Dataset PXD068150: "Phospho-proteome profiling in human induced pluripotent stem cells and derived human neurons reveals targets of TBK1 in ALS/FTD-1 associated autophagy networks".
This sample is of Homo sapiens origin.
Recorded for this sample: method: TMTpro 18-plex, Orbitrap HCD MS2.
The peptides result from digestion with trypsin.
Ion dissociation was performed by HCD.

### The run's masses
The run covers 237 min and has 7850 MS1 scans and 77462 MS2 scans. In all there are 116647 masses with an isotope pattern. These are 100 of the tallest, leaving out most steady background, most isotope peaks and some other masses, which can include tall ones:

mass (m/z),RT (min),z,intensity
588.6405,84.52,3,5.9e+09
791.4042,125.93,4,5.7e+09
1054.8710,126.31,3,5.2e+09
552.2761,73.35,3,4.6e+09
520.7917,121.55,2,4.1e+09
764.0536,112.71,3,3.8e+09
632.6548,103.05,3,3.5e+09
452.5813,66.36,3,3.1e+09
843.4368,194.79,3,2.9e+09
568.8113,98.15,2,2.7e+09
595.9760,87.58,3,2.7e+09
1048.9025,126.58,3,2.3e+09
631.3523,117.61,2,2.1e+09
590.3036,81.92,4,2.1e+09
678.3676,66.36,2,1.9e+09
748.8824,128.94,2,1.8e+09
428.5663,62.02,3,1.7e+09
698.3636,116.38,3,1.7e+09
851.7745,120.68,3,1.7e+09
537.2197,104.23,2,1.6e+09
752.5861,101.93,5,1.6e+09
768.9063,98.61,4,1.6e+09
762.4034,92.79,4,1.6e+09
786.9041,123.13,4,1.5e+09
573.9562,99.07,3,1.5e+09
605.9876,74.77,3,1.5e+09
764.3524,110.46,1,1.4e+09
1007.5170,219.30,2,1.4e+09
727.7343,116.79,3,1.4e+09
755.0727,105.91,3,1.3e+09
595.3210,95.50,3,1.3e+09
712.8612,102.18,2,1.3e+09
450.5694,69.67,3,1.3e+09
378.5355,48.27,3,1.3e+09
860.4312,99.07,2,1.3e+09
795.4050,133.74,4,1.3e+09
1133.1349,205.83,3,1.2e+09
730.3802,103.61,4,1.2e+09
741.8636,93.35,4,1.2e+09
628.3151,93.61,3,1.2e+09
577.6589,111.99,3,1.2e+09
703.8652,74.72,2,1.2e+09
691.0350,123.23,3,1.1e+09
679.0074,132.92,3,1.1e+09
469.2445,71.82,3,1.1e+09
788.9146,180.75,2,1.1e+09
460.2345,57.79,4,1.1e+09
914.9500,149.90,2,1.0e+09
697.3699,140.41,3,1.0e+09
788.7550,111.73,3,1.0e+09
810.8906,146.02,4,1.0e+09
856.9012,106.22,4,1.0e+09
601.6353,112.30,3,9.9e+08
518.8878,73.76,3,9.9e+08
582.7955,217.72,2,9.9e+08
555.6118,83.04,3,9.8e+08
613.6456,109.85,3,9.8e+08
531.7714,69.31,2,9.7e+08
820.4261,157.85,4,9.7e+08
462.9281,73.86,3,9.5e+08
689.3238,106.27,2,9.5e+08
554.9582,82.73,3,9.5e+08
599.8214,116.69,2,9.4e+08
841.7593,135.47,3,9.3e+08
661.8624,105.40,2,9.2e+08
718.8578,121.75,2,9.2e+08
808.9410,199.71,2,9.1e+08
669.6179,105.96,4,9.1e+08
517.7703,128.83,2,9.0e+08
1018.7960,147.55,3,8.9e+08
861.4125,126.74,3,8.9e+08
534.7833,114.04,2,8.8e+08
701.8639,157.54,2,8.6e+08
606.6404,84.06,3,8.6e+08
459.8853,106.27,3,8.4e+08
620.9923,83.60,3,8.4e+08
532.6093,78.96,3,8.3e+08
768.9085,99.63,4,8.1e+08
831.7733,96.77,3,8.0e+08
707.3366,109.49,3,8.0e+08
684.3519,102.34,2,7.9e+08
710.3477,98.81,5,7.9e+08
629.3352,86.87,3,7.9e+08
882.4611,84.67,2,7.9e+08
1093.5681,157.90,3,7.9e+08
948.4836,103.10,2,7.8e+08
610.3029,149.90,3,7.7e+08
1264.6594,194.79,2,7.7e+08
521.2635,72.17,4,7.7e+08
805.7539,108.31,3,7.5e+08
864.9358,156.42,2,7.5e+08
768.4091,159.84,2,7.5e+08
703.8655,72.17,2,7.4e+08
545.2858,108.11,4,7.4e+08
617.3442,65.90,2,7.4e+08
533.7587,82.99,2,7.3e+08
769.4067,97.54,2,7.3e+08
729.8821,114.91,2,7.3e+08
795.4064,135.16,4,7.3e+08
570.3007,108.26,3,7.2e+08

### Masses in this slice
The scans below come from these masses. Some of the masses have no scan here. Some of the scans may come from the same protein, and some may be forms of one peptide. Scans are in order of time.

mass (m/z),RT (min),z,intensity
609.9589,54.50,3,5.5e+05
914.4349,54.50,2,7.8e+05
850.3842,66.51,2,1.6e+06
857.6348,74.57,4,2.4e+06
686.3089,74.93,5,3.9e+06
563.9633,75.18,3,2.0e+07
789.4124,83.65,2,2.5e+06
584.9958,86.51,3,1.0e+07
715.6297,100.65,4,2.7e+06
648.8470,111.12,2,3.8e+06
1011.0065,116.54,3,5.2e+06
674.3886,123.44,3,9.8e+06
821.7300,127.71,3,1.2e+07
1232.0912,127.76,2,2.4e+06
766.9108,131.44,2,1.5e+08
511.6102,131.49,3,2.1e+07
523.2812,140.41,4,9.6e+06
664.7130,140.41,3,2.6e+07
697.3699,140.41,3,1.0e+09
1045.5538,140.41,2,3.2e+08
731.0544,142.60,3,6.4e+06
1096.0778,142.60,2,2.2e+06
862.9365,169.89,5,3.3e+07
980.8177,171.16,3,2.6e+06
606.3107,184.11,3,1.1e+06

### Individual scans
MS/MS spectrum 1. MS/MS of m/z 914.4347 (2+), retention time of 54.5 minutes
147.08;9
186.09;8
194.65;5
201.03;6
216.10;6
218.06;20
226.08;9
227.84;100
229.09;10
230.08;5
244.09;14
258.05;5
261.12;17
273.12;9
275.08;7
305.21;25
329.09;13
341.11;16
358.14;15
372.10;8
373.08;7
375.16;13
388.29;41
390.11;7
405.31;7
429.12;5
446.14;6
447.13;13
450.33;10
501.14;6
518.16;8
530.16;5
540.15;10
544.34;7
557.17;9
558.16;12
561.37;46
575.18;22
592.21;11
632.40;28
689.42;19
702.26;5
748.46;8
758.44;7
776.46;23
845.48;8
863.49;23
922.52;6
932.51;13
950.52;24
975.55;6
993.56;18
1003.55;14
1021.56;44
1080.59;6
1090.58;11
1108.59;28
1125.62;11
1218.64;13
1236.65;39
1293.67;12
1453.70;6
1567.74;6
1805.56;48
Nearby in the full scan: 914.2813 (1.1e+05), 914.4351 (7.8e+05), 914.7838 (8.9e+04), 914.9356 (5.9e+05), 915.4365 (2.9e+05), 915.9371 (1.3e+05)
Annotation: [(147.08, "y1 +Q"), (261.12, "y2 +N"), (375.16, "y3 +N"), (592.21, "y5 +GC[Carbamidomethyl]"), (561.37, "b2 +K[TMTpro]Q"), (632.40, "b3 +A"), (689.42, "b4 +G"), (776.46, "b5 +S"), (863.49, "b6 +S"), (950.52, "b7 +S"), (1021.56, "b8 +A"), (1108.59, "b9 +S"), (1236.65, "b10 +Q"), (1293.67, "b11 +G"), (1453.70, "b12 +C[Carbamidomethyl]"), (1567.74, "b13 +N"), (244.09, "y2-17"), (358.14, "y3-17"), (518.16, "y4-17"), (575.18, "y5-17"), (544.34, "b2-17"), (758.44, "b5-18"), (845.48, "b6-18"), (932.51, "b7-18"), (1003.55, "b8-18"), (1090.58, "b9-18"), (1218.64, "b10-18"), (405.31, "a1"), (748.46, "a5"), (922.52, "a7"), (993.56, "a8"), (1080.59, "a9"), (186.09, "QG internal"), (216.10, "SQ internal"), (218.06, "GC[Carbamidomethyl] internal"), (229.09, "NN internal"), (273.12, "SQG internal"), (275.08, "C[Carbamidomethyl]N internal"), (446.14, "GC[Carbamidomethyl]NN internal"), (305.21, "cleaved tag")]
Candidate peptides:
1. K[TMTpro]QAGSSSASQGC[Carbamidomethyl]NNQ	secure, 99%

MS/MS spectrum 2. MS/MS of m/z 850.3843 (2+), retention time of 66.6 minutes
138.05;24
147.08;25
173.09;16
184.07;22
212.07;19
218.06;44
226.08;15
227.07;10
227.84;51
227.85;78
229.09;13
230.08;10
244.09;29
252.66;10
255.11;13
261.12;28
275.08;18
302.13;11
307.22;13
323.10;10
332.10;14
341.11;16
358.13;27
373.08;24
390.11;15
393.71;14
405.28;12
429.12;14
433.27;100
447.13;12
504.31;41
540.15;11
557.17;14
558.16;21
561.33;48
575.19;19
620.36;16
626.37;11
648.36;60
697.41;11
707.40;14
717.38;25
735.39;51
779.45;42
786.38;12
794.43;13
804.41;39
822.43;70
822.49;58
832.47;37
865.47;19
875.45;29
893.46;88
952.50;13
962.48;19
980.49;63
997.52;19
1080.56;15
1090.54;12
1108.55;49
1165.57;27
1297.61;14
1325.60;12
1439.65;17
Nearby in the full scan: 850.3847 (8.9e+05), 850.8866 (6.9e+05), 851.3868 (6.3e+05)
Compared with scan 1, this peptide measures about 128.10 Da lighter. Recurring here: that scan's y1 and y2. Shifted by that mass: that scan's b2 to 433.27 (b1 here), b3 to 504.31 (b2 here), b4 to 561.33 (b3 here), b5 to 648.36 (b4 here), b6 to 735.39 (b5 here).
Annotation: [(147.08, "y1 +Q"), (261.12, "y2 +N"), (433.27, "b1 +[TMTpro]-Q"), (504.31, "b2 +A"), (561.33, "b3 +G"), (648.36, "b4 +S"), (735.39, "b5 +S"), (822.43, "b6 +S"), (893.46, "b7 +A"), (980.49, "b8 +S"), (1108.55, "b9 +Q"), (1165.57, "b10 +G"), (1325.60, "b11 +C[Carbamidomethyl]"), (1439.65, "b12 +N"), (244.09, "y2-17"), (358.13, "y3-17"), (575.19, "y5-17"), (717.38, "b5-18"), (804.41, "b6-18"), (875.45, "b7-18"), (962.48, "b8-18"), (1090.54, "b9-18"), (405.28, "a1"), (620.36, "a4"), (707.40, "a5"), (794.43, "a6"), (865.47, "a7"), (952.50, "a8"), (1080.56, "a9"), (1297.61, "a11"), (218.06, "GC[Carbamidomethyl] internal"), (229.09, "NN internal"), (275.08, "C[Carbamidomethyl]N internal"), (332.10, "GC[Carbamidomethyl]N internal")]
Candidate peptides:
1. [TMTpro]-QAGSSSASQGC[Carbamidomethyl]NNQ	secure, 99%

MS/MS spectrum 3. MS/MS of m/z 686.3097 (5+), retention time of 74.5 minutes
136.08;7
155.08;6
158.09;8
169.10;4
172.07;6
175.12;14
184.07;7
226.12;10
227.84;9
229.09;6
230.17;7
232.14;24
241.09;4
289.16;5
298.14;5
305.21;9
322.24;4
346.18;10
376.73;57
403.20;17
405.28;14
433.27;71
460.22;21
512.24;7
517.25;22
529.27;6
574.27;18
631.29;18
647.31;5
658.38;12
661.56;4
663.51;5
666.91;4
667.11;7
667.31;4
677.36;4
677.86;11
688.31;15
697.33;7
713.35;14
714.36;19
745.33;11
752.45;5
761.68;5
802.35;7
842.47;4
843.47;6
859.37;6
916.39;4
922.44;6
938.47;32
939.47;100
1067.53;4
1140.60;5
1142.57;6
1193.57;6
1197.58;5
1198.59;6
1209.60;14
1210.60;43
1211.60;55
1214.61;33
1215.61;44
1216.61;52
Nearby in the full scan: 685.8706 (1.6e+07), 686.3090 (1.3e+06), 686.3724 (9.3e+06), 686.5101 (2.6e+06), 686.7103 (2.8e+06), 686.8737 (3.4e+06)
Annotation: [(175.12, "y1 +R"), (232.14, "y2 +G"), (289.16, "y3 +G"), (346.18, "y4 +G"), (403.20, "y5 +G"), (460.22, "y6 +G"), (517.25, "y7 +G"), (574.27, "y8 +G"), (631.29, "y9 +G"), (688.31, "y10 +G"), (745.33, "y11 +G"), (802.35, "y12 +G"), (859.37, "y13 +G"), (916.39, "y14 +G"), (158.09, "y1-17"), (752.45, "b4-98"), (376.73, "b4-98^2+"), (172.07, "GGG internal"), (229.09, "GGGG internal"), (136.08, "immonium Y"), (305.21, "cleaved tag")]
Candidate peptides:
1. [TMTpro]-RAHT[Phospho]PT[Phospho]PGIYM[Oxidation]GRPTHSGGGGGGGGGGGGGGGGR	uncertain, 40%
2. [TMTpro]-RAHT[Phospho]PTPGIYM[Oxidation]GRPTHS[Phospho]GGGGGGGGGGGGGGGGR	outside chance, 25%
3. [TMTpro]-RAHT[Phospho]PTPGIYM[Oxidation]GRPT[Phospho]HSGGGGGGGGGGGGGGGGR	outside chance, 15%
4. [TMTpro]-RAHT[Phospho]PTPGIY[Phospho]M[Oxidation]GRPTHSGGGGGGGGGGGGGGGGR	outside chance, 5%
Probable second peptide in the scan: [TMTpro]-QPQPSPAEGR (2+, m/z 685.87): y5 529.27, b3 658.38, y7 713.35, b5 842.47, y9 938.47

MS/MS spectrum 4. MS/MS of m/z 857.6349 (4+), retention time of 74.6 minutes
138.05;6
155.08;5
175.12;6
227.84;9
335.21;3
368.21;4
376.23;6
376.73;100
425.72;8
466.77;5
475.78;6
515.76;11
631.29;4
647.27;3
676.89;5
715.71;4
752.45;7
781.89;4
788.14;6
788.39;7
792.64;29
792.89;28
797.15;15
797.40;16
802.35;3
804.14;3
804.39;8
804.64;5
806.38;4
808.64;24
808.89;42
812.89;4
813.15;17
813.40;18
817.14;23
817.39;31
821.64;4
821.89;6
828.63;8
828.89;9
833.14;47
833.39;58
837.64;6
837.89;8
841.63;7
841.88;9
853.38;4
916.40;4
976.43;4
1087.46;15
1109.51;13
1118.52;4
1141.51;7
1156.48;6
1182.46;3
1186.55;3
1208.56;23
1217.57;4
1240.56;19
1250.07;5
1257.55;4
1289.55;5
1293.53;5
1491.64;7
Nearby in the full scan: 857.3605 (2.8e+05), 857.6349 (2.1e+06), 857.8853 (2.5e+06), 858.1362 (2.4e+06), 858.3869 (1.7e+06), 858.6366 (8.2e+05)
Annotation: [(175.12, "y1 +R"), (631.29, "y9"), (802.35, "y12 +GGG"), (916.40, "y14 +GG"), (1087.46, "y17 +GGG"), (1289.55, "y30^2+"), (335.21, "b3^2+ +[TMTpro]-RAH"), (425.72, "b4^2+ +T[Phospho]"), (813.40, "b11^2+"), (1156.48, "y18-98"), (1293.53, "y19-98"), (647.27, "y19-98^2+"), (1491.64, "y21-98"), (1141.51, "y28-98^2+"), (1240.56, "y30-98^2+"), (1257.55, "y30-64^2+"), (752.45, "b4-98"), (833.39, "b4-17"), (376.73, "b4-98^2+"), (475.78, "b6-98^2+"), (515.76, "b6-18^2+"), (804.39, "b11-18^2+"), (833.14, "prec-98^4+"), (841.63, "prec-64^4+"), (853.38, "prec-17^4+"), (155.08, "PG internal"), (841.88, "prec-64^4+ 13C")]
Candidate peptides:
1. [TMTpro]-RAHT[Phospho]PTPGIYM[Oxidation]GRPTHS[Phospho]GGGGGGGGGGGGGGGGR	probable, 85%

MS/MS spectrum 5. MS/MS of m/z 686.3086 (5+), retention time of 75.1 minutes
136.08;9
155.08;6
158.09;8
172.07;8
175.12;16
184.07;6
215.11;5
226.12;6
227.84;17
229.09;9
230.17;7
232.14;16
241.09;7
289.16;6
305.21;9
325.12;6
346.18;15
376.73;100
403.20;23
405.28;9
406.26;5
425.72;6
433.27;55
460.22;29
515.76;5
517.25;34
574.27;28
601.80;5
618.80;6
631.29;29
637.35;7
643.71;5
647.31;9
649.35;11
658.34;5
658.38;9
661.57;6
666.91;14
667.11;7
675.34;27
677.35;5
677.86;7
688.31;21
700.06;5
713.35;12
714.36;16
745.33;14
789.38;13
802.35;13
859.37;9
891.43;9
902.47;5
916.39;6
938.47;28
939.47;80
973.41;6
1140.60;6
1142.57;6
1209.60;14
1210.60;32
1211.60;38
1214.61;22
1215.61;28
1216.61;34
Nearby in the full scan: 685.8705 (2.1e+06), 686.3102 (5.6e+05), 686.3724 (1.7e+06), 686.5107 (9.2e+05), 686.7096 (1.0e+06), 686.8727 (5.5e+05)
Annotation: [(175.12, "y1 +R"), (232.14, "y2 +G"), (289.16, "y3 +G"), (346.18, "y4 +G"), (403.20, "y5 +G"), (460.22, "y6 +G"), (517.25, "y7 +G"), (574.27, "y8 +G"), (631.29, "y9 +G"), (688.31, "y10 +G"), (745.33, "y11 +G"), (802.35, "y12 +G"), (859.37, "y13 +G"), (916.39, "y14 +G"), (973.41, "y15 +G"), (425.72, "b4^2+"), (601.80, "b8^2+"), (658.34, "b9^2+ +I"), (158.09, "y1-17"), (215.11, "y2-17"), (376.73, "b4-98^2+"), (515.76, "b6-18^2+"), (155.08, "PG internal"), (172.07, "GGG internal"), (229.09, "GGGG internal"), (136.08, "immonium Y"), (305.21, "cleaved tag")]
Candidate peptides:
1. [TMTpro]-RAHT[Phospho]PTPGIYM[Oxidation]GRPTHS[Phospho]GGGGGGGGGGGGGGGGR	uncertain, 45%
2. [TMTpro]-RAHT[Phospho]PTPGIYM[Oxidation]GRPT[Phospho]HSGGGGGGGGGGGGGGGGR	outside chance, 25%
3. [TMTpro]-RAHT[Phospho]PT[Phospho]PGIYM[Oxidation]GRPTHSGGGGGGGGGGGGGGGGR	outside chance, 20%
4. [TMTpro]-RAHT[Phospho]PTPGIY[Phospho]M[Oxidation]GRPTHSGGGGGGGGGGGGGGGGR	outside chance, 10%

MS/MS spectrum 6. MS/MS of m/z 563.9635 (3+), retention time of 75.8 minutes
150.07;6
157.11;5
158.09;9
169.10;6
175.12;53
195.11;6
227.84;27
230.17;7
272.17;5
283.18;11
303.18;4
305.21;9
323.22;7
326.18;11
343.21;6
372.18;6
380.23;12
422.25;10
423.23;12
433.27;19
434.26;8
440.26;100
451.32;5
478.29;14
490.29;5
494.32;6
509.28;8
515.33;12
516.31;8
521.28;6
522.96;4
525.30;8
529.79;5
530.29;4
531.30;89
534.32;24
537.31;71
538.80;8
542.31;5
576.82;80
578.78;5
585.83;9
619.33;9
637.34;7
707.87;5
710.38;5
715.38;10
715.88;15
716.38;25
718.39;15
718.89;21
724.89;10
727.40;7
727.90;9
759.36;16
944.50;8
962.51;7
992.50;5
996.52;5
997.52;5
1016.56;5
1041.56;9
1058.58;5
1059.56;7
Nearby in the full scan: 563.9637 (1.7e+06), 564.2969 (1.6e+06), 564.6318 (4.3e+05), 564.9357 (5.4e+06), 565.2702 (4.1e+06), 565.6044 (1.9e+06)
Annotation: [(175.12, "y1 +R"), (343.21, "y3 +PA"), (440.26, "y4 +P"), (578.78, "y10^2+"), (433.27, "b1 +[TMTpro]-Q"), (534.32, "b2 +T"), (478.29, "b6^2+"), (542.31, "b7^2+ +Q"), (157.11, "y1-18"), (158.09, "y1-17"), (326.18, "y3-17"), (422.25, "y4-18"), (423.23, "y4-17"), (509.28, "y5-98"), (637.34, "y6-98"), (1058.58, "y10-98"), (529.79, "y10-98^2+"), (516.31, "b2-18"), (576.82, "b8-98^2+"), (531.30, "prec-98^3+"), (169.10, "PA internal"), (195.11, "PP internal"), (305.21, "cleaved tag")]
Candidate peptides:
1. [TMTpro]-QTPPARQS[Phospho]PPAR	secure, 99%

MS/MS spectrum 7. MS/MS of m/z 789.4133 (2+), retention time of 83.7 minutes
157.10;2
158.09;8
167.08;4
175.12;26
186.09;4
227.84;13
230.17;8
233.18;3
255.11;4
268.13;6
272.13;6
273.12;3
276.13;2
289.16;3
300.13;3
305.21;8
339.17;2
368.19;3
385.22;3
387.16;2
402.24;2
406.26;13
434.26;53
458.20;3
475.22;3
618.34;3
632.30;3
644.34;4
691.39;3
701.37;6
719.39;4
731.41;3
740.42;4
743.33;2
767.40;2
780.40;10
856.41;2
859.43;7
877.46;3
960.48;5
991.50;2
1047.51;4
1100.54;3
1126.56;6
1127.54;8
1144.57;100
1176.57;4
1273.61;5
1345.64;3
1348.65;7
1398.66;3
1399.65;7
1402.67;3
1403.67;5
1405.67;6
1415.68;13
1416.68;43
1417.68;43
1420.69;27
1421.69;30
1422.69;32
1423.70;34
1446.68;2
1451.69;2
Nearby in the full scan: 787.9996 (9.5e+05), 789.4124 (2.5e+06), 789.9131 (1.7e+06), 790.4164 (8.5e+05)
Annotation: [(175.12, "y1 +R"), (289.16, "y2 +N"), (402.24, "y3 +L"), (644.34, "y6 +GGQ"), (701.37, "y7 +G"), (859.43, "y9 +AS"), (960.48, "y10 +T"), (1047.51, "y11 +S"), (1144.57, "y12 +P"), (434.26, "b1 +[TMTpro]-E"), (618.34, "b3 +PS"), (719.39, "b4 +T"), (877.46, "b6 +AS"), (991.50, "b8 +GG"), (1176.57, "b10 +GQ"), (158.09, "y1-17"), (272.13, "y2-17"), (385.22, "y3-17"), (1126.56, "y12-18"), (1127.54, "y12-17"), (406.26, "a1"), (780.40, "prec-18^2+"), (186.09, "GQ internal"), (273.12, "ASGG internal"), (300.13, "GGGQ internal"), (305.21, "cleaved tag")]
Candidate peptides:
1. [TMTpro]-EPSTASGGGQLNR	secure, 99%

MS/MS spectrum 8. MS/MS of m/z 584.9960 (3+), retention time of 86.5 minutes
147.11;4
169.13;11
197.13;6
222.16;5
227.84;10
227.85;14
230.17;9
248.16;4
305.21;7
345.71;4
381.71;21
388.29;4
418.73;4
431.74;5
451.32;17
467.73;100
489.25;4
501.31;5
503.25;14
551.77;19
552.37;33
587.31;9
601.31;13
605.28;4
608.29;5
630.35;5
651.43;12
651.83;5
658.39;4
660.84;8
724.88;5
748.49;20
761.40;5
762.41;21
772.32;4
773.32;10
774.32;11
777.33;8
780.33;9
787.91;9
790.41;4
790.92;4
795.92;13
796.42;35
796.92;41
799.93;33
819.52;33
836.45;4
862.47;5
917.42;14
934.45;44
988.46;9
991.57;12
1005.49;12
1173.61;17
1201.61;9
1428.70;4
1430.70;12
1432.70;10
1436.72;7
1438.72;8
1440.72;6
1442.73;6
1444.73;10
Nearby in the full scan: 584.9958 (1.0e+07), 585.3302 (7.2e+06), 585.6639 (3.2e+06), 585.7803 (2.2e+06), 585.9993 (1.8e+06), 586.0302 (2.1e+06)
Annotation: [(451.32, "y1 +K[TMTpro]"), (552.37, "y2 +T"), (651.43, "y3 +V"), (748.49, "y4 +P"), (819.52, "y5 +A"), (991.57, "y7 +GD"), (762.41, "b4"), (381.71, "b4^2+"), (934.45, "b6 +GD"), (467.73, "b6^2+"), (1005.49, "b7 +A"), (503.25, "b7^2+"), (551.77, "b8^2+ +P"), (1201.61, "b9 +V"), (601.31, "b9^2+"), (651.83, "b10^2+ +T"), (501.31, "b2-17"), (630.35, "b3-17"), (917.42, "b6-17"), (988.46, "b7-17"), (1173.61, "a9"), (169.13, "PV-28 internal"), (197.13, "PV internal"), (305.21, "cleaved tag")]
Candidate peptides:
1. [TMTpro]-GREDGDAPVTK[TMTpro]	secure, 99%

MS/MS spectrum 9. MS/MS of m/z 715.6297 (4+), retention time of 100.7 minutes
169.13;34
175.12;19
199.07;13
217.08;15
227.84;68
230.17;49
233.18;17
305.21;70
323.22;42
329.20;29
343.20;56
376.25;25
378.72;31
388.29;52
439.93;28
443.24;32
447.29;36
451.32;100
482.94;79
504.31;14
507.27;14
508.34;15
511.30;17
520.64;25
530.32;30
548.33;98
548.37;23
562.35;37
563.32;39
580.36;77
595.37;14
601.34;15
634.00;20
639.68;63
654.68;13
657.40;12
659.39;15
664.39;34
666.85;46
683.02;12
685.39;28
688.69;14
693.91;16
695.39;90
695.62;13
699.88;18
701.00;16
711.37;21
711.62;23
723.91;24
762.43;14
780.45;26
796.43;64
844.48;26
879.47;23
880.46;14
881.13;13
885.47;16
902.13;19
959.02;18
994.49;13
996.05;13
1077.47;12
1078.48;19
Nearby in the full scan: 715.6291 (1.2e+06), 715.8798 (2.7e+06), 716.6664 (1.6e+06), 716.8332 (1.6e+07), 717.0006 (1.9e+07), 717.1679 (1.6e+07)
Annotation: [(451.32, "y1 +K[TMTpro]"), (580.36, "y2 +E"), (695.39, "y3 +D"), (796.43, "y4 +T"), (376.25, "b1 +[TMTpro]-A"), (447.29, "b2 +A"), (548.33, "b3 +T"), (685.39, "b4 +H"), (343.20, "b4^2+"), (378.72, "b5^2+ +A"), (885.47, "b6 +E"), (443.24, "b6^2+"), (659.39, "b7^2+ +K[TMTpro]"), (439.93, "b7^3+"), (723.91, "b8^2+ +E"), (482.94, "b8^3+"), (780.45, "b9^2+ +L"), (520.64, "b9^3+"), (844.48, "b10^2+ +Q"), (563.32, "b10^3+"), (601.34, "b11^3+ +N"), (959.02, "b12^2+ +D"), (639.68, "b12^3+"), (688.69, "b13^3+ +M[Oxidation]"), (562.35, "y2-18"), (879.47, "y5-64"), (530.32, "b3-18"), (657.40, "a4"), (711.37, "prec-17^4+"), (199.07, "TD-18 internal"), (217.08, "TD internal"), (762.43, "AEK[TMTpro]E internal"), (305.21, "cleaved tag"), (711.62, "prec-17^4+ 13C")]
Candidate peptides:
1. [TMTpro]-AATHAEK[TMTpro]ELQNDM[Oxidation]TDEK[TMTpro]	secure, 99%

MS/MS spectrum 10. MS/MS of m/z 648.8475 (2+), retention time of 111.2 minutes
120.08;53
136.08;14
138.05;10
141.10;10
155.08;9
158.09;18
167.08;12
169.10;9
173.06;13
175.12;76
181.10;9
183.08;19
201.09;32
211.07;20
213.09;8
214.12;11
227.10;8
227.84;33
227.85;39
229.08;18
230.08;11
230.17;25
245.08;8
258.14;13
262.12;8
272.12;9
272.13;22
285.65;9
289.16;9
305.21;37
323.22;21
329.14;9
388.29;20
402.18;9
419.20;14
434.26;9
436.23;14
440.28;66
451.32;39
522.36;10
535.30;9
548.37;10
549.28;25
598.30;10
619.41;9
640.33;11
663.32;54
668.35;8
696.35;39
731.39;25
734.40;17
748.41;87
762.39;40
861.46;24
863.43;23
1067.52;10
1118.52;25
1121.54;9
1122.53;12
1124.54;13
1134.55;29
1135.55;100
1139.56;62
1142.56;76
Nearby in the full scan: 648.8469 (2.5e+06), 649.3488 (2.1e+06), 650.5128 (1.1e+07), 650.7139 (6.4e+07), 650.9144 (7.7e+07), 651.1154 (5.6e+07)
Annotation: [(175.12, "y1 +R"), (289.16, "y2 +N"), (436.23, "y3 +F"), (535.30, "y4 +V"), (748.41, "y6 +NV"), (863.43, "y7 +N[Deamidated]"), (434.26, "b1 +[TMTpro]-E"), (549.28, "b2 +N[Deamidated]"), (663.32, "b3 +N"), (762.39, "b4 +V"), (861.46, "b5 +V"), (158.09, "y1-17"), (272.13, "y2-17"), (419.20, "y3-17"), (731.39, "y6-17"), (734.40, "a4"), (640.33, "prec-17^2+"), (329.14, "N[Deamidated]NV internal"), (120.08, "immonium F"), (305.21, "cleaved tag")]
Candidate peptides:
1. [TMTpro]-EN[Deamidated]NVVFNR	secure, 99%

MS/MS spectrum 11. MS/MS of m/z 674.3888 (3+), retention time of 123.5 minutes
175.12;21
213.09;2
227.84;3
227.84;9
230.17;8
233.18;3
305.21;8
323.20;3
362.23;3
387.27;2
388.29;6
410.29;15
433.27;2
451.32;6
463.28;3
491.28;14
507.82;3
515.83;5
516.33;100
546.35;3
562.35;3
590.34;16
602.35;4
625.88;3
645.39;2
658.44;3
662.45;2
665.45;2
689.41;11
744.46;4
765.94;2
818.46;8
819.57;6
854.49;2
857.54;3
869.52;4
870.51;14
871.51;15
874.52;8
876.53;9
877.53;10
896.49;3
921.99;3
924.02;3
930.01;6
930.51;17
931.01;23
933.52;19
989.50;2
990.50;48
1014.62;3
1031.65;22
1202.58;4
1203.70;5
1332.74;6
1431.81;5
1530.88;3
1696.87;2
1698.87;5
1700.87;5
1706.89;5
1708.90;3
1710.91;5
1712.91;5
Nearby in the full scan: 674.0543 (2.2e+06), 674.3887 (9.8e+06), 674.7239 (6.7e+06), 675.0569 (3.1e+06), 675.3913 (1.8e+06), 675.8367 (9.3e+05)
Annotation: [(175.12, "y1 +R"), (387.27, "y3 +VL"), (819.57, "y4 +K[TMTpro]"), (410.29, "y4^2+"), (1031.65, "y6 +PD"), (516.33, "y6^2+"), (1203.70, "y8 +GD"), (602.35, "y8^2+"), (1332.74, "y9 +E"), (1431.81, "y10 +V"), (1530.88, "y11 +V"), (765.94, "y11^2+"), (362.23, "b1 +[TMTpro]-G"), (491.28, "b2 +E"), (590.34, "b3 +V"), (689.41, "b4 +V"), (818.46, "b5 +E"), (990.50, "b7 +GD"), (1202.58, "b9 +PD"), (924.02, "b12^2+ +K[TMTpro]VL"), (1014.62, "y6-17"), (507.82, "y6-17^2+"), (463.28, "a2"), (562.35, "a3"), (213.09, "DP internal"), (645.39, "PDK[TMTpro] internal"), (744.46, "PDK[TMTpro]V internal"), (857.54, "PDK[TMTpro]VL internal"), (305.21, "cleaved tag")]
Candidate peptides:
1. [TMTpro]-GEVVEGDPDK[TMTpro]VLR	secure, 99%

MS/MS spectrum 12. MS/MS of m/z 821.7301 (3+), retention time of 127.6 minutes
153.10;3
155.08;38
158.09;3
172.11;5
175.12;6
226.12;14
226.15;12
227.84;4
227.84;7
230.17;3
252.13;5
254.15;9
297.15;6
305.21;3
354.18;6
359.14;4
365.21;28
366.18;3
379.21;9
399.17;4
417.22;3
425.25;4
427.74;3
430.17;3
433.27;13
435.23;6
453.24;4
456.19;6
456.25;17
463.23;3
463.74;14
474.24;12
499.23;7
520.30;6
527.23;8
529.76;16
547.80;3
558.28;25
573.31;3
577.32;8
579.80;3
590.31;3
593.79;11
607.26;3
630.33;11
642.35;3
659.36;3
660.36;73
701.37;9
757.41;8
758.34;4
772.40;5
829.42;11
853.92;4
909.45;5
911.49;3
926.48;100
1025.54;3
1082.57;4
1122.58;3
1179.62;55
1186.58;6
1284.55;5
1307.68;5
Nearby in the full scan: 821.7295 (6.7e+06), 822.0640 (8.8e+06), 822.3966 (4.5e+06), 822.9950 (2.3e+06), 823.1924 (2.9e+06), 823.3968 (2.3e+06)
Annotation: [(175.12, "y1 +R"), (417.22, "y5"), (474.24, "y6 +G"), (573.31, "y7 +V"), (630.33, "y8 +G"), (701.37, "y9 +A"), (772.40, "y10 +A"), (829.42, "y11 +G"), (926.48, "y12 +P"), (463.74, "y12^2+"), (1025.54, "y13 +V"), (1082.57, "y14 +G"), (1179.62, "y15 +P"), (590.31, "y15^2+"), (1307.68, "y17 +GA"), (433.27, "b1 +[TMTpro]-Q"), (520.30, "b2 +S"), (577.32, "b3 +G"), (758.34, "b4 +T[Phospho]"), (1284.55, "b10"), (158.09, "y1-17"), (909.45, "y12-17"), (660.36, "b4-98"), (757.41, "b5-98"), (911.49, "b7-98"), (1186.58, "b10-98"), (155.08, "PG internal"), (226.12, "GAP internal"), (252.13, "PPG internal"), (254.15, "PGV internal"), (297.15, "PGAA internal"), (354.18, "PGAAG internal"), (359.14, "PGM[Oxidation]G internal"), (399.17, "PPGM[Oxidation] internal"), (430.17, "PGM[Oxidation]GA internal"), (453.24, "PGAAGV internal"), (456.19, "PPGM[Oxidation]G internal"), (527.23, "PPGM[Oxidation]GA internal"), (305.21, "cleaved tag")]
Candidate peptides:
1. [TMTpro]-QSGT[Phospho]PPGM[Oxidation]GAPGVPGAAGVGGAGGR	secure, 99%

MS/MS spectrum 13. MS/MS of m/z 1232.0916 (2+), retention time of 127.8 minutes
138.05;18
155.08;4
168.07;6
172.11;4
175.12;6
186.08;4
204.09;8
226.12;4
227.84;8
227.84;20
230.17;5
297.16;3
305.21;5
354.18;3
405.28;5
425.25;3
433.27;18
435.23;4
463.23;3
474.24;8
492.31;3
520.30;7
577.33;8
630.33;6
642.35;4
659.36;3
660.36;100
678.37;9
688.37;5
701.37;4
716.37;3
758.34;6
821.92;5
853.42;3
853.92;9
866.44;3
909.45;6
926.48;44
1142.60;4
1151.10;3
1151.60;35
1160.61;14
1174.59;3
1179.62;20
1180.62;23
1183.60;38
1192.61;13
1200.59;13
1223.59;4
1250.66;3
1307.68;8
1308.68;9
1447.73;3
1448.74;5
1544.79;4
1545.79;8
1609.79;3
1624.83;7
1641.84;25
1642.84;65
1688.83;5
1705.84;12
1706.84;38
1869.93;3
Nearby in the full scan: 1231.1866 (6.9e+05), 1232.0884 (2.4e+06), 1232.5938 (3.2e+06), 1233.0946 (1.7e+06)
Same neutral mass as scan 12, in a different charge state and at about the same time. The peaks in common include scan 12's b4, y1, y6, y8, y9, y12, y15 and y17.
Annotation: [(175.12, "y1 +R"), (474.24, "y6"), (630.33, "y8 +GV"), (701.37, "y9 +A"), (926.48, "y12 +PGA"), (1179.62, "y15 +PGV"), (1250.66, "y16 +A"), (1307.68, "y17 +G"), (1705.84, "y21"), (853.42, "y21^2+"), (433.27, "b1 +[TMTpro]-Q"), (520.30, "b2 +S"), (577.33, "b3 +G"), (758.34, "b4 +T[Phospho]"), (909.45, "y12-17"), (1447.73, "y19-64"), (1544.79, "y20-64"), (1641.84, "y21-64"), (660.36, "b4-98"), (405.28, "a1"), (492.31, "a2"), (1223.59, "prec-17^2+"), (226.12, "GAP internal"), (297.16, "PGAA internal"), (354.18, "PGAAG internal"), (305.21, "cleaved tag"), (1180.62, "y15 13C"), (1308.68, "y17 13C"), (1448.74, "y19-64 13C")]
Candidate peptides:
1. [TMTpro]-QSGT[Phospho]PPGM[Oxidation]GAPGVPGAAGVGGAGGR	secure, 99%

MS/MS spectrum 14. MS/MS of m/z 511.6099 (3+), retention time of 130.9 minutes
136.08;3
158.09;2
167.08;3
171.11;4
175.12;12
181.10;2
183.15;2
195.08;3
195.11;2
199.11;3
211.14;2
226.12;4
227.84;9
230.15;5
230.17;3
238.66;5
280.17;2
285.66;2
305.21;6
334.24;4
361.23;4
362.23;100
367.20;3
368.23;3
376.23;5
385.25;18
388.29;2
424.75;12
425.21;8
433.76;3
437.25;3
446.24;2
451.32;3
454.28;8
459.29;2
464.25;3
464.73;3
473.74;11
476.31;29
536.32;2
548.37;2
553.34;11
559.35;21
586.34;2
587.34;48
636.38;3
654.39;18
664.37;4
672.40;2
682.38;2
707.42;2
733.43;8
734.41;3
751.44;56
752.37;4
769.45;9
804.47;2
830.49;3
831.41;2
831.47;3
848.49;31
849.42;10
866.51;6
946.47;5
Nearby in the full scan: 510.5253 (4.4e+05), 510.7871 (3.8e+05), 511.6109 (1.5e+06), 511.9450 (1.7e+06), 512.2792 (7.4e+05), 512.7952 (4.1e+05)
Annotation: [(175.12, "y1 +R"), (385.25, "y3 +PI"), (752.37, "y6 +TVS[Phospho]"), (849.42, "y7 +P"), (425.21, "y7^2+"), (946.47, "y8 +P"), (473.74, "y8^2+"), (362.23, "b1 +[TMTpro]-G"), (459.29, "b2 +P"), (587.34, "b3 +Q"), (158.09, "y1-17"), (368.23, "y3-17"), (454.28, "y4-98"), (553.34, "y5-98"), (654.39, "y6-98"), (751.44, "y7-98"), (831.41, "y7-18"), (376.23, "y7-98^2+"), (848.49, "y8-98"), (424.75, "y8-98^2+"), (464.73, "y8-18^2+"), (334.24, "a1"), (559.35, "a3"), (171.11, "PT-28 internal"), (181.10, "PT-18 internal"), (183.15, "PI-28 internal"), (195.11, "PP internal"), (199.11, "PT internal"), (211.14, "PI internal"), (226.12, "PQ internal"), (305.21, "cleaved tag")]
Candidate peptides:
1. [TMTpro]-GPQPPTVS[Phospho]PIR	secure, 99%

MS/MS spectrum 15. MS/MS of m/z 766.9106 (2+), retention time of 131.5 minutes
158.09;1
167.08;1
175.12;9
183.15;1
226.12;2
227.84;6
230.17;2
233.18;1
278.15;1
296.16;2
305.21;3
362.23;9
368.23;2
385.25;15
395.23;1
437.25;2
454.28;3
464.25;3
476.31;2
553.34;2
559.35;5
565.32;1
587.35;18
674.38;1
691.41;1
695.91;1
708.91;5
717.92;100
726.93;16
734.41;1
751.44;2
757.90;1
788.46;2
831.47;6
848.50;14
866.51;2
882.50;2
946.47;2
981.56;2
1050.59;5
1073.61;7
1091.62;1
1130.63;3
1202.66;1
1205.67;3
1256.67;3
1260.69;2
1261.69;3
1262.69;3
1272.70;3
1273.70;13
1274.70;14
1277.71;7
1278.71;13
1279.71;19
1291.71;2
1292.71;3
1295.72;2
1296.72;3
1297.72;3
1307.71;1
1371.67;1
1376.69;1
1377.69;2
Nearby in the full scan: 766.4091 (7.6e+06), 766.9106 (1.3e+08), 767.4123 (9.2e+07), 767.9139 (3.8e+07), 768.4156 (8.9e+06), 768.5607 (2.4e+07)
The same neutral mass as scan 14, at another charge. Recurring here: that scan's b1, b3, y1, y3 and y8.
Annotation: [(175.12, "y1 +R"), (385.25, "y3 +PI"), (946.47, "y8"), (362.23, "b1 +[TMTpro]-G"), (587.35, "b3 +PQ"), (882.50, "b6 +PPT"), (981.56, "b7 +V"), (158.09, "y1-17"), (368.23, "y3-17"), (454.28, "y4-98"), (553.34, "y5-98"), (751.44, "y7-98"), (848.50, "y8-98"), (1073.61, "y10-98"), (1050.59, "b8-98"), (559.35, "a3"), (717.92, "prec-98^2+"), (757.90, "prec-18^2+"), (226.12, "PQ internal"), (278.15, "PPT-18 internal"), (296.16, "PPT internal"), (395.23, "PPTV internal"), (305.21, "cleaved tag")]
Candidate peptides:
1. [TMTpro]-GPQPPTVS[Phospho]PIR	secure, 99%

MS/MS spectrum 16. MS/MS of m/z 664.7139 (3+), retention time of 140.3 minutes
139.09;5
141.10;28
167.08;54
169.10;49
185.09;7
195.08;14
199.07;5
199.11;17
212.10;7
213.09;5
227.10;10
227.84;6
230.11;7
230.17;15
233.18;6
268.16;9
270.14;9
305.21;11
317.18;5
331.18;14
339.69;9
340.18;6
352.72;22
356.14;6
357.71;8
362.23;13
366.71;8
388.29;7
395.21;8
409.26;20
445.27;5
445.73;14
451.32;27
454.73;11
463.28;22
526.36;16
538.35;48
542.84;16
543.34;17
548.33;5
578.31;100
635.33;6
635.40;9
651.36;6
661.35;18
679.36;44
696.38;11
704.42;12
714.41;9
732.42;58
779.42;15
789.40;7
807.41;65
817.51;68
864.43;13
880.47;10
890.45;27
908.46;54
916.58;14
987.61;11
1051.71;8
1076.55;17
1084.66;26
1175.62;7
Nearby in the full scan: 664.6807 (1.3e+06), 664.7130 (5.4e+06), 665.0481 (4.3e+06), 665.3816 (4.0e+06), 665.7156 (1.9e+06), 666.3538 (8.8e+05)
Annotation: [(451.32, "y1 +K[TMTpro]"), (538.35, "y2 +S"), (635.40, "y3 +P"), (704.42, "y4 +S[Dehydrated]"), (352.72, "y4^2+"), (817.51, "y5 +L"), (409.26, "y5^2+"), (916.58, "y6 +V"), (987.61, "y7 +A"), (1084.66, "y8 +P"), (542.84, "y8^2+"), (362.23, "b1 +[TMTpro]-G"), (463.28, "b2 +T"), (578.31, "b3 +D"), (679.36, "b4 +T"), (807.41, "b5 +Q"), (908.46, "b6 +T"), (1076.55, "b8 +PA"), (1175.62, "b9 +V"), (445.27, "b2-18"), (661.35, "b4-18"), (789.40, "b5-18"), (890.45, "b6-18"), (651.36, "a4"), (779.42, "a5"), (880.47, "a6"), (139.09, "S[Dehydrated]P-28 internal"), (141.10, "PA-28 internal"), (167.08, "S[Dehydrated]P internal"), (169.10, "PA internal"), (185.09, "PS internal"), (199.11, "TP internal"), (212.10, "TQ-18 internal"), (230.11, "TQ internal"), (268.16, "PAV internal"), (270.14, "TPA internal"), (305.21, "cleaved tag"), (543.34, "y8^2+ 13C")]
Candidate peptides:
1. [TMTpro]-GTDTQTPAVLS[Dehydrated]PSK[TMTpro]	probable, 90%

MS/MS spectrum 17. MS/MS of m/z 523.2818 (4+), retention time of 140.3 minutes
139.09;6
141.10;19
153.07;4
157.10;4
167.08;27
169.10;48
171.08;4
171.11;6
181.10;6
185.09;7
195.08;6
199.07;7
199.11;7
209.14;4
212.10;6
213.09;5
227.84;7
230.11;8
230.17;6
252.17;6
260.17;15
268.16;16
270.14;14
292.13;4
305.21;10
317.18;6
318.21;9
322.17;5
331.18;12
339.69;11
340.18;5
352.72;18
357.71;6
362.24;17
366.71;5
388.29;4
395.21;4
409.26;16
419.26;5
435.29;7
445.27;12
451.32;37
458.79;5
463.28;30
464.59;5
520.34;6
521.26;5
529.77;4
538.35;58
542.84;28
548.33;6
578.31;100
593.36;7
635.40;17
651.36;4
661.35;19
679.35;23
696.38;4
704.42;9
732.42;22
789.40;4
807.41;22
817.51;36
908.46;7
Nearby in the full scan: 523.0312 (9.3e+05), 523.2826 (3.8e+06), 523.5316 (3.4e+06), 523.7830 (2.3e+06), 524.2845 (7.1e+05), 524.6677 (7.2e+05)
Compared with scan 16, the neutral mass is about 97.98 Da heavier. Shared peaks include scan 16's b2, b3, b4, b5, b6, y1, y2 and y3.
Annotation: [(451.32, "y1 +K[TMTpro]"), (538.35, "y2 +S"), (635.40, "y3 +P"), (318.21, "y3^2+"), (362.24, "b1 +[TMTpro]-G"), (463.28, "b2 +T"), (578.31, "b3 +D"), (679.35, "b4 +T"), (807.41, "b5 +Q"), (908.46, "b6 +T"), (520.34, "y2-18"), (704.42, "y4-98"), (352.72, "y4-98^2+"), (817.51, "y5-98"), (409.26, "y5-98^2+"), (458.79, "y6-98^2+"), (542.84, "y8-98^2+"), (593.36, "y9-98^2+"), (445.27, "b2-18"), (661.35, "b4-18"), (789.40, "b5-18"), (435.29, "a2"), (651.36, "a4"), (141.10, "PA-28 internal"), (157.10, "PS-28 internal"), (167.08, "PS-18 internal"), (169.10, "PA internal"), (171.11, "AV internal"), (181.10, "TP-18 internal"), (185.09, "PS internal"), (199.11, "TP internal"), (212.10, "TQ-18 internal"), (230.11, "TQ internal"), (268.16, "PAV internal"), (270.14, "TPA internal"), (305.21, "cleaved tag")]
Candidate peptides:
1. [TMTpro]-GTDTQTPAVLS[Phospho]PSK[TMTpro]	secure, 99%

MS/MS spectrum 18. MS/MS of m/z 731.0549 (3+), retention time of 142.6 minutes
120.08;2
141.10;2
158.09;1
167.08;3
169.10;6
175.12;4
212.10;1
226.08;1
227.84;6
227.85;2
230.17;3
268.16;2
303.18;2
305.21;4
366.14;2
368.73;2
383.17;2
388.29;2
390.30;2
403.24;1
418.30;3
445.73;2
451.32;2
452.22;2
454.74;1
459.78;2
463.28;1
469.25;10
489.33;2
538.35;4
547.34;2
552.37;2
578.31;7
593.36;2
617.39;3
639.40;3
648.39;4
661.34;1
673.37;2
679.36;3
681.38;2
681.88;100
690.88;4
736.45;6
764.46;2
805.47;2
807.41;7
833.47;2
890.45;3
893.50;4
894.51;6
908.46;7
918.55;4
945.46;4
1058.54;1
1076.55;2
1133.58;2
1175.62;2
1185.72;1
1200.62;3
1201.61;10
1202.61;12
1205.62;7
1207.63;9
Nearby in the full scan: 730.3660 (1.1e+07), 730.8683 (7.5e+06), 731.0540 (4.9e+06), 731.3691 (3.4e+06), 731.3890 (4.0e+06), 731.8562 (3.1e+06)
Against scan 17, the neutral mass is about 101.04 Da heavier. Recurring here: that scan's b2, b3, b4, b5 and b6. Shifted by that mass, divided by the ion's charge: that scan's y1 to 552.37 (y2 here), y2 to 639.40 (y3 here), y3 to 736.45 (y4 here), y3^2+ to 368.73 (y4^2+ here).
Annotation: [(552.37, "y2 +K[TMTpro]T"), (639.40, "y3 +S"), (736.45, "y4 +P"), (368.73, "y4^2+"), (452.22, "y5^2+ +S[Phospho]"), (463.28, "b2 +[TMTpro]-GT"), (578.31, "b3 +D"), (679.36, "b4 +T"), (807.41, "b5 +Q"), (908.46, "b6 +T"), (1076.55, "b8 +PA"), (1175.62, "b9 +V"), (805.47, "y5-98"), (403.24, "y5-98^2+"), (918.55, "y6-98"), (459.78, "y6-98^2+"), (1185.72, "y9-98"), (593.36, "y9-98^2+"), (661.34, "b4-18"), (890.45, "b6-18"), (1058.54, "b8-18"), (268.16, "PAV internal"), (617.39, "PSK[TMTpro] internal"), (305.21, "cleaved tag")]
Candidate peptides:
1. [TMTpro]-GTDTQTPAVLS[Phospho]PSK[TMTpro]T	secure, 99%

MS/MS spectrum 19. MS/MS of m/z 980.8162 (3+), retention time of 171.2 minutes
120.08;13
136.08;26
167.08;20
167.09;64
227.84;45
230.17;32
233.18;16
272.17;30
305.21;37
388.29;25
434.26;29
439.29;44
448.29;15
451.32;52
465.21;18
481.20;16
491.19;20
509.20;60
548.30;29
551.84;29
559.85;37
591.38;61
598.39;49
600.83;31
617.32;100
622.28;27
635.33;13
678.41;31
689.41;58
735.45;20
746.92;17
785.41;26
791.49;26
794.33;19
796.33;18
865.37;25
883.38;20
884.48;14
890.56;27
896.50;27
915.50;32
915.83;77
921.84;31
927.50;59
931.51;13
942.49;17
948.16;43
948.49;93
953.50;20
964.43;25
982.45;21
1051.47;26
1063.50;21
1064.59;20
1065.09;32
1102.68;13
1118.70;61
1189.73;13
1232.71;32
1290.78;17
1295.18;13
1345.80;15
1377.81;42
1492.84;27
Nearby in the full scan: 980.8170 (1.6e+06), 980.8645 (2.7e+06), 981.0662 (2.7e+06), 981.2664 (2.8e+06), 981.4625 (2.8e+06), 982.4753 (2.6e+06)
Annotation: [(272.17, "y2 +PR"), (1118.70, "y7"), (559.85, "y7^2+"), (1189.73, "y8 +A"), (1290.78, "y9 +T"), (1377.81, "y10 +S"), (689.41, "y10^2+"), (1492.84, "y11 +N[Deamidated]"), (746.92, "y11^2+"), (896.50, "y14^2+ +PTT"), (434.26, "b1 +[TMTpro]-E"), (548.30, "b2 +N"), (883.38, "b5 +S[Phospho]PA"), (982.45, "b6 +V"), (1064.59, "y18-98^2+"), (617.32, "b3-98"), (785.41, "b5-98"), (865.37, "b5-18"), (884.48, "b6-98"), (964.43, "b6-18"), (1051.47, "b7-98"), (948.16, "prec-98^3+"), (120.08, "immonium F"), (305.21, "cleaved tag"), (948.49, "prec-98^3+ 13C"), (1065.09, "y18-98^2+ 13C")]
Candidate peptides:
1. [TMTpro]-ENS[Phospho]PAVS[Phospho]PTTN[Deamidated]STAPFGLK[TMTpro]PR	probable, 90%

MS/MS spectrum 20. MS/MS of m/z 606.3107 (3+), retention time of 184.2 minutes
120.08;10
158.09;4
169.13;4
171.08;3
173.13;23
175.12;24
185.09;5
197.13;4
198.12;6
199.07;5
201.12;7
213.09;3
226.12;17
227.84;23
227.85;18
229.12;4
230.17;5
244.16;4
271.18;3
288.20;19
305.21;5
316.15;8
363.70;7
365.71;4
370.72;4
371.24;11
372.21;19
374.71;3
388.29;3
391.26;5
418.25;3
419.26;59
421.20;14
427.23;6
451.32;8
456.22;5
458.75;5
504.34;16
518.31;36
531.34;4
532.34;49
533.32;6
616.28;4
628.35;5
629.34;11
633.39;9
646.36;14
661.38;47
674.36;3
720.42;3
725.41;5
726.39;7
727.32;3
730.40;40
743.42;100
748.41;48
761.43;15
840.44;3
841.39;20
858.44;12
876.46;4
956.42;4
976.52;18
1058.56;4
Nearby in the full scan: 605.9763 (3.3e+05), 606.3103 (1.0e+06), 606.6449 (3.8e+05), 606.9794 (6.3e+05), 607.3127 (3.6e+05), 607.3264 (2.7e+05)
Annotation: [(175.12, "y1 +R"), (288.20, "y2 +I"), (616.28, "y4 +FT[Phospho]"), (841.39, "y6 +PQ"), (421.20, "y6^2+"), (956.42, "y7 +D"), (419.26, "b1 +[TMTpro]-N"), (532.34, "b2 +L"), (661.38, "b3 +E"), (748.41, "b4 +S"), (976.52, "b6 +ID"), (158.09, "y1-17"), (271.18, "y2-17"), (371.24, "y3-98"), (518.31, "y4-98"), (646.36, "y5-98"), (727.32, "y5-17"), (743.42, "y6-98"), (372.21, "y6-98^2+"), (858.44, "y7-98"), (1058.56, "y9-98"), (730.40, "b4-18"), (391.26, "a1"), (504.34, "a2"), (633.39, "a3"), (720.42, "a4"), (173.13, "SI-28 internal"), (185.09, "DP-28 internal"), (198.12, "PQ-28 internal"), (201.12, "SI internal"), (213.09, "DP internal"), (226.12, "PQ internal"), (229.12, "ID internal"), (316.15, "SID internal"), (120.08, "immonium F"), (305.21, "cleaved tag")]
Candidate peptides:
1. [TMTpro]-NLESIDPQFT[Phospho]IR	secure, 99%

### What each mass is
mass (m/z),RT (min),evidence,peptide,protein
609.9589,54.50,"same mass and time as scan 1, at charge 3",K[TMTpro]QAGSSSASQGC[Carbamidomethyl]NNQ,MAPKAPK3
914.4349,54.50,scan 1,K[TMTpro]QAGSSSASQGC[Carbamidomethyl]NNQ,MAPKAPK3
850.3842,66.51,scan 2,[TMTpro]-QAGSSSASQGC[Carbamidomethyl]NNQ,MAPKAPK3
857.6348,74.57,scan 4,[TMTpro]-RAHT[Phospho]PTPGIYM[Oxidation]GRPTHS[Phospho]GGGGGGGGGGGGGGGGR,TRA2A
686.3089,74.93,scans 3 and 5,[TMTpro]-RAHT[Phospho]PTPGIYM[Oxidation]GRPTHS[Phospho]GGGGGGGGGGGGGGGGR (site uncertain),TRA2A
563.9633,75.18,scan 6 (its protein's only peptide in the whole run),[TMTpro]-QTPPARQS[Phospho]PPAR,MAGED1 (rests on one peptide)
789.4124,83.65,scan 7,[TMTpro]-EPSTASGGGQLNR,RELCH
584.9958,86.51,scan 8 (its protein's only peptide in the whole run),[TMTpro]-GREDGDAPVTK[TMTpro],DIS3L2 (rests on one peptide)
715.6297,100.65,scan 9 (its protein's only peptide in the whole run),[TMTpro]-AATHAEK[TMTpro]ELQNDM[Oxidation]TDEK[TMTpro],UTP20 (rests on one peptide)
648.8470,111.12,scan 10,[TMTpro]-EN[Deamidated]NVVFNR,TIMM44
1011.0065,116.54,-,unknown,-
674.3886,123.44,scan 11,[TMTpro]-GEVVEGDPDK[TMTpro]VLR,TIMM44
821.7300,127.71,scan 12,[TMTpro]-QSGT[Phospho]PPGM[Oxidation]GAPGVPGAAGVGGAGGR,RELCH
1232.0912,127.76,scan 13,[TMTpro]-QSGT[Phospho]PPGM[Oxidation]GAPGVPGAAGVGGAGGR,RELCH
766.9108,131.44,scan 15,[TMTpro]-GPQPPTVS[Phospho]PIR,NOP2
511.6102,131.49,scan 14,[TMTpro]-GPQPPTVS[Phospho]PIR,NOP2
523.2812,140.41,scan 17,[TMTpro]-GTDTQTPAVLS[Phospho]PSK[TMTpro],NOP2
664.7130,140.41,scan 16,[TMTpro]-GTDTQTPAVLS[Dehydrated]PSK[TMTpro],NOP2
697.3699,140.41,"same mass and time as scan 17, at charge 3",[TMTpro]-GTDTQTPAVLS[Phospho]PSK[TMTpro],NOP2
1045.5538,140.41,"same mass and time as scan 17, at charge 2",[TMTpro]-GTDTQTPAVLS[Phospho]PSK[TMTpro],NOP2
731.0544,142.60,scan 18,[TMTpro]-GTDTQTPAVLS[Phospho]PSK[TMTpro]T,NOP2
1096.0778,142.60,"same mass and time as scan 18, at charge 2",[TMTpro]-GTDTQTPAVLS[Phospho]PSK[TMTpro]T,NOP2
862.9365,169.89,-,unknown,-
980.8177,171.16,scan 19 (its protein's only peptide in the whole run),[TMTpro]-ENS[Phospho]PAVS[Phospho]PTTN[Deamidated]STAPFGLK[TMTpro]PR,LRCH1 (rests on one peptide)
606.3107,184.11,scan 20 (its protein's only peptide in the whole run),[TMTpro]-NLESIDPQFT[Phospho]IR,LRCH1 (rests on one peptide)

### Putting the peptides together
- Scans 1 and 2: 2 peptides of MAP kinase-activated protein kinase 3 (MAPKAPK3, Q16644). These scans cover residues 368-382 of its 382 residues.
- Scans 7, 12 and 13: 2 peptides of RAB11-binding protein RELCH (RELCH, Q9P260). These scans cover residues 140-177 of its 1216 residues.
- Scans 10 and 11: 2 peptides of Mitochondrial import inner membrane translocase subunit TIM44 (TIMM44, O43615). These scans cover residues 250-257 and 406-418 of its 452 residues.
- Scans 14, 15, 16, 17 and 18: 3 peptides of 28S rRNA (cytosine(4447)-C(5))-methyltransferase (NOP2, P46087). These scans cover residues 722-736 and 779-789 of its 812 residues.
- Scans 19 and 20: 2 peptides of Leucine-rich repeat and calponin homology domain-containing protein 1 (LRCH1, Q9Y2L9). These scans cover residues 530-550 and 559-570 of its 728 residues.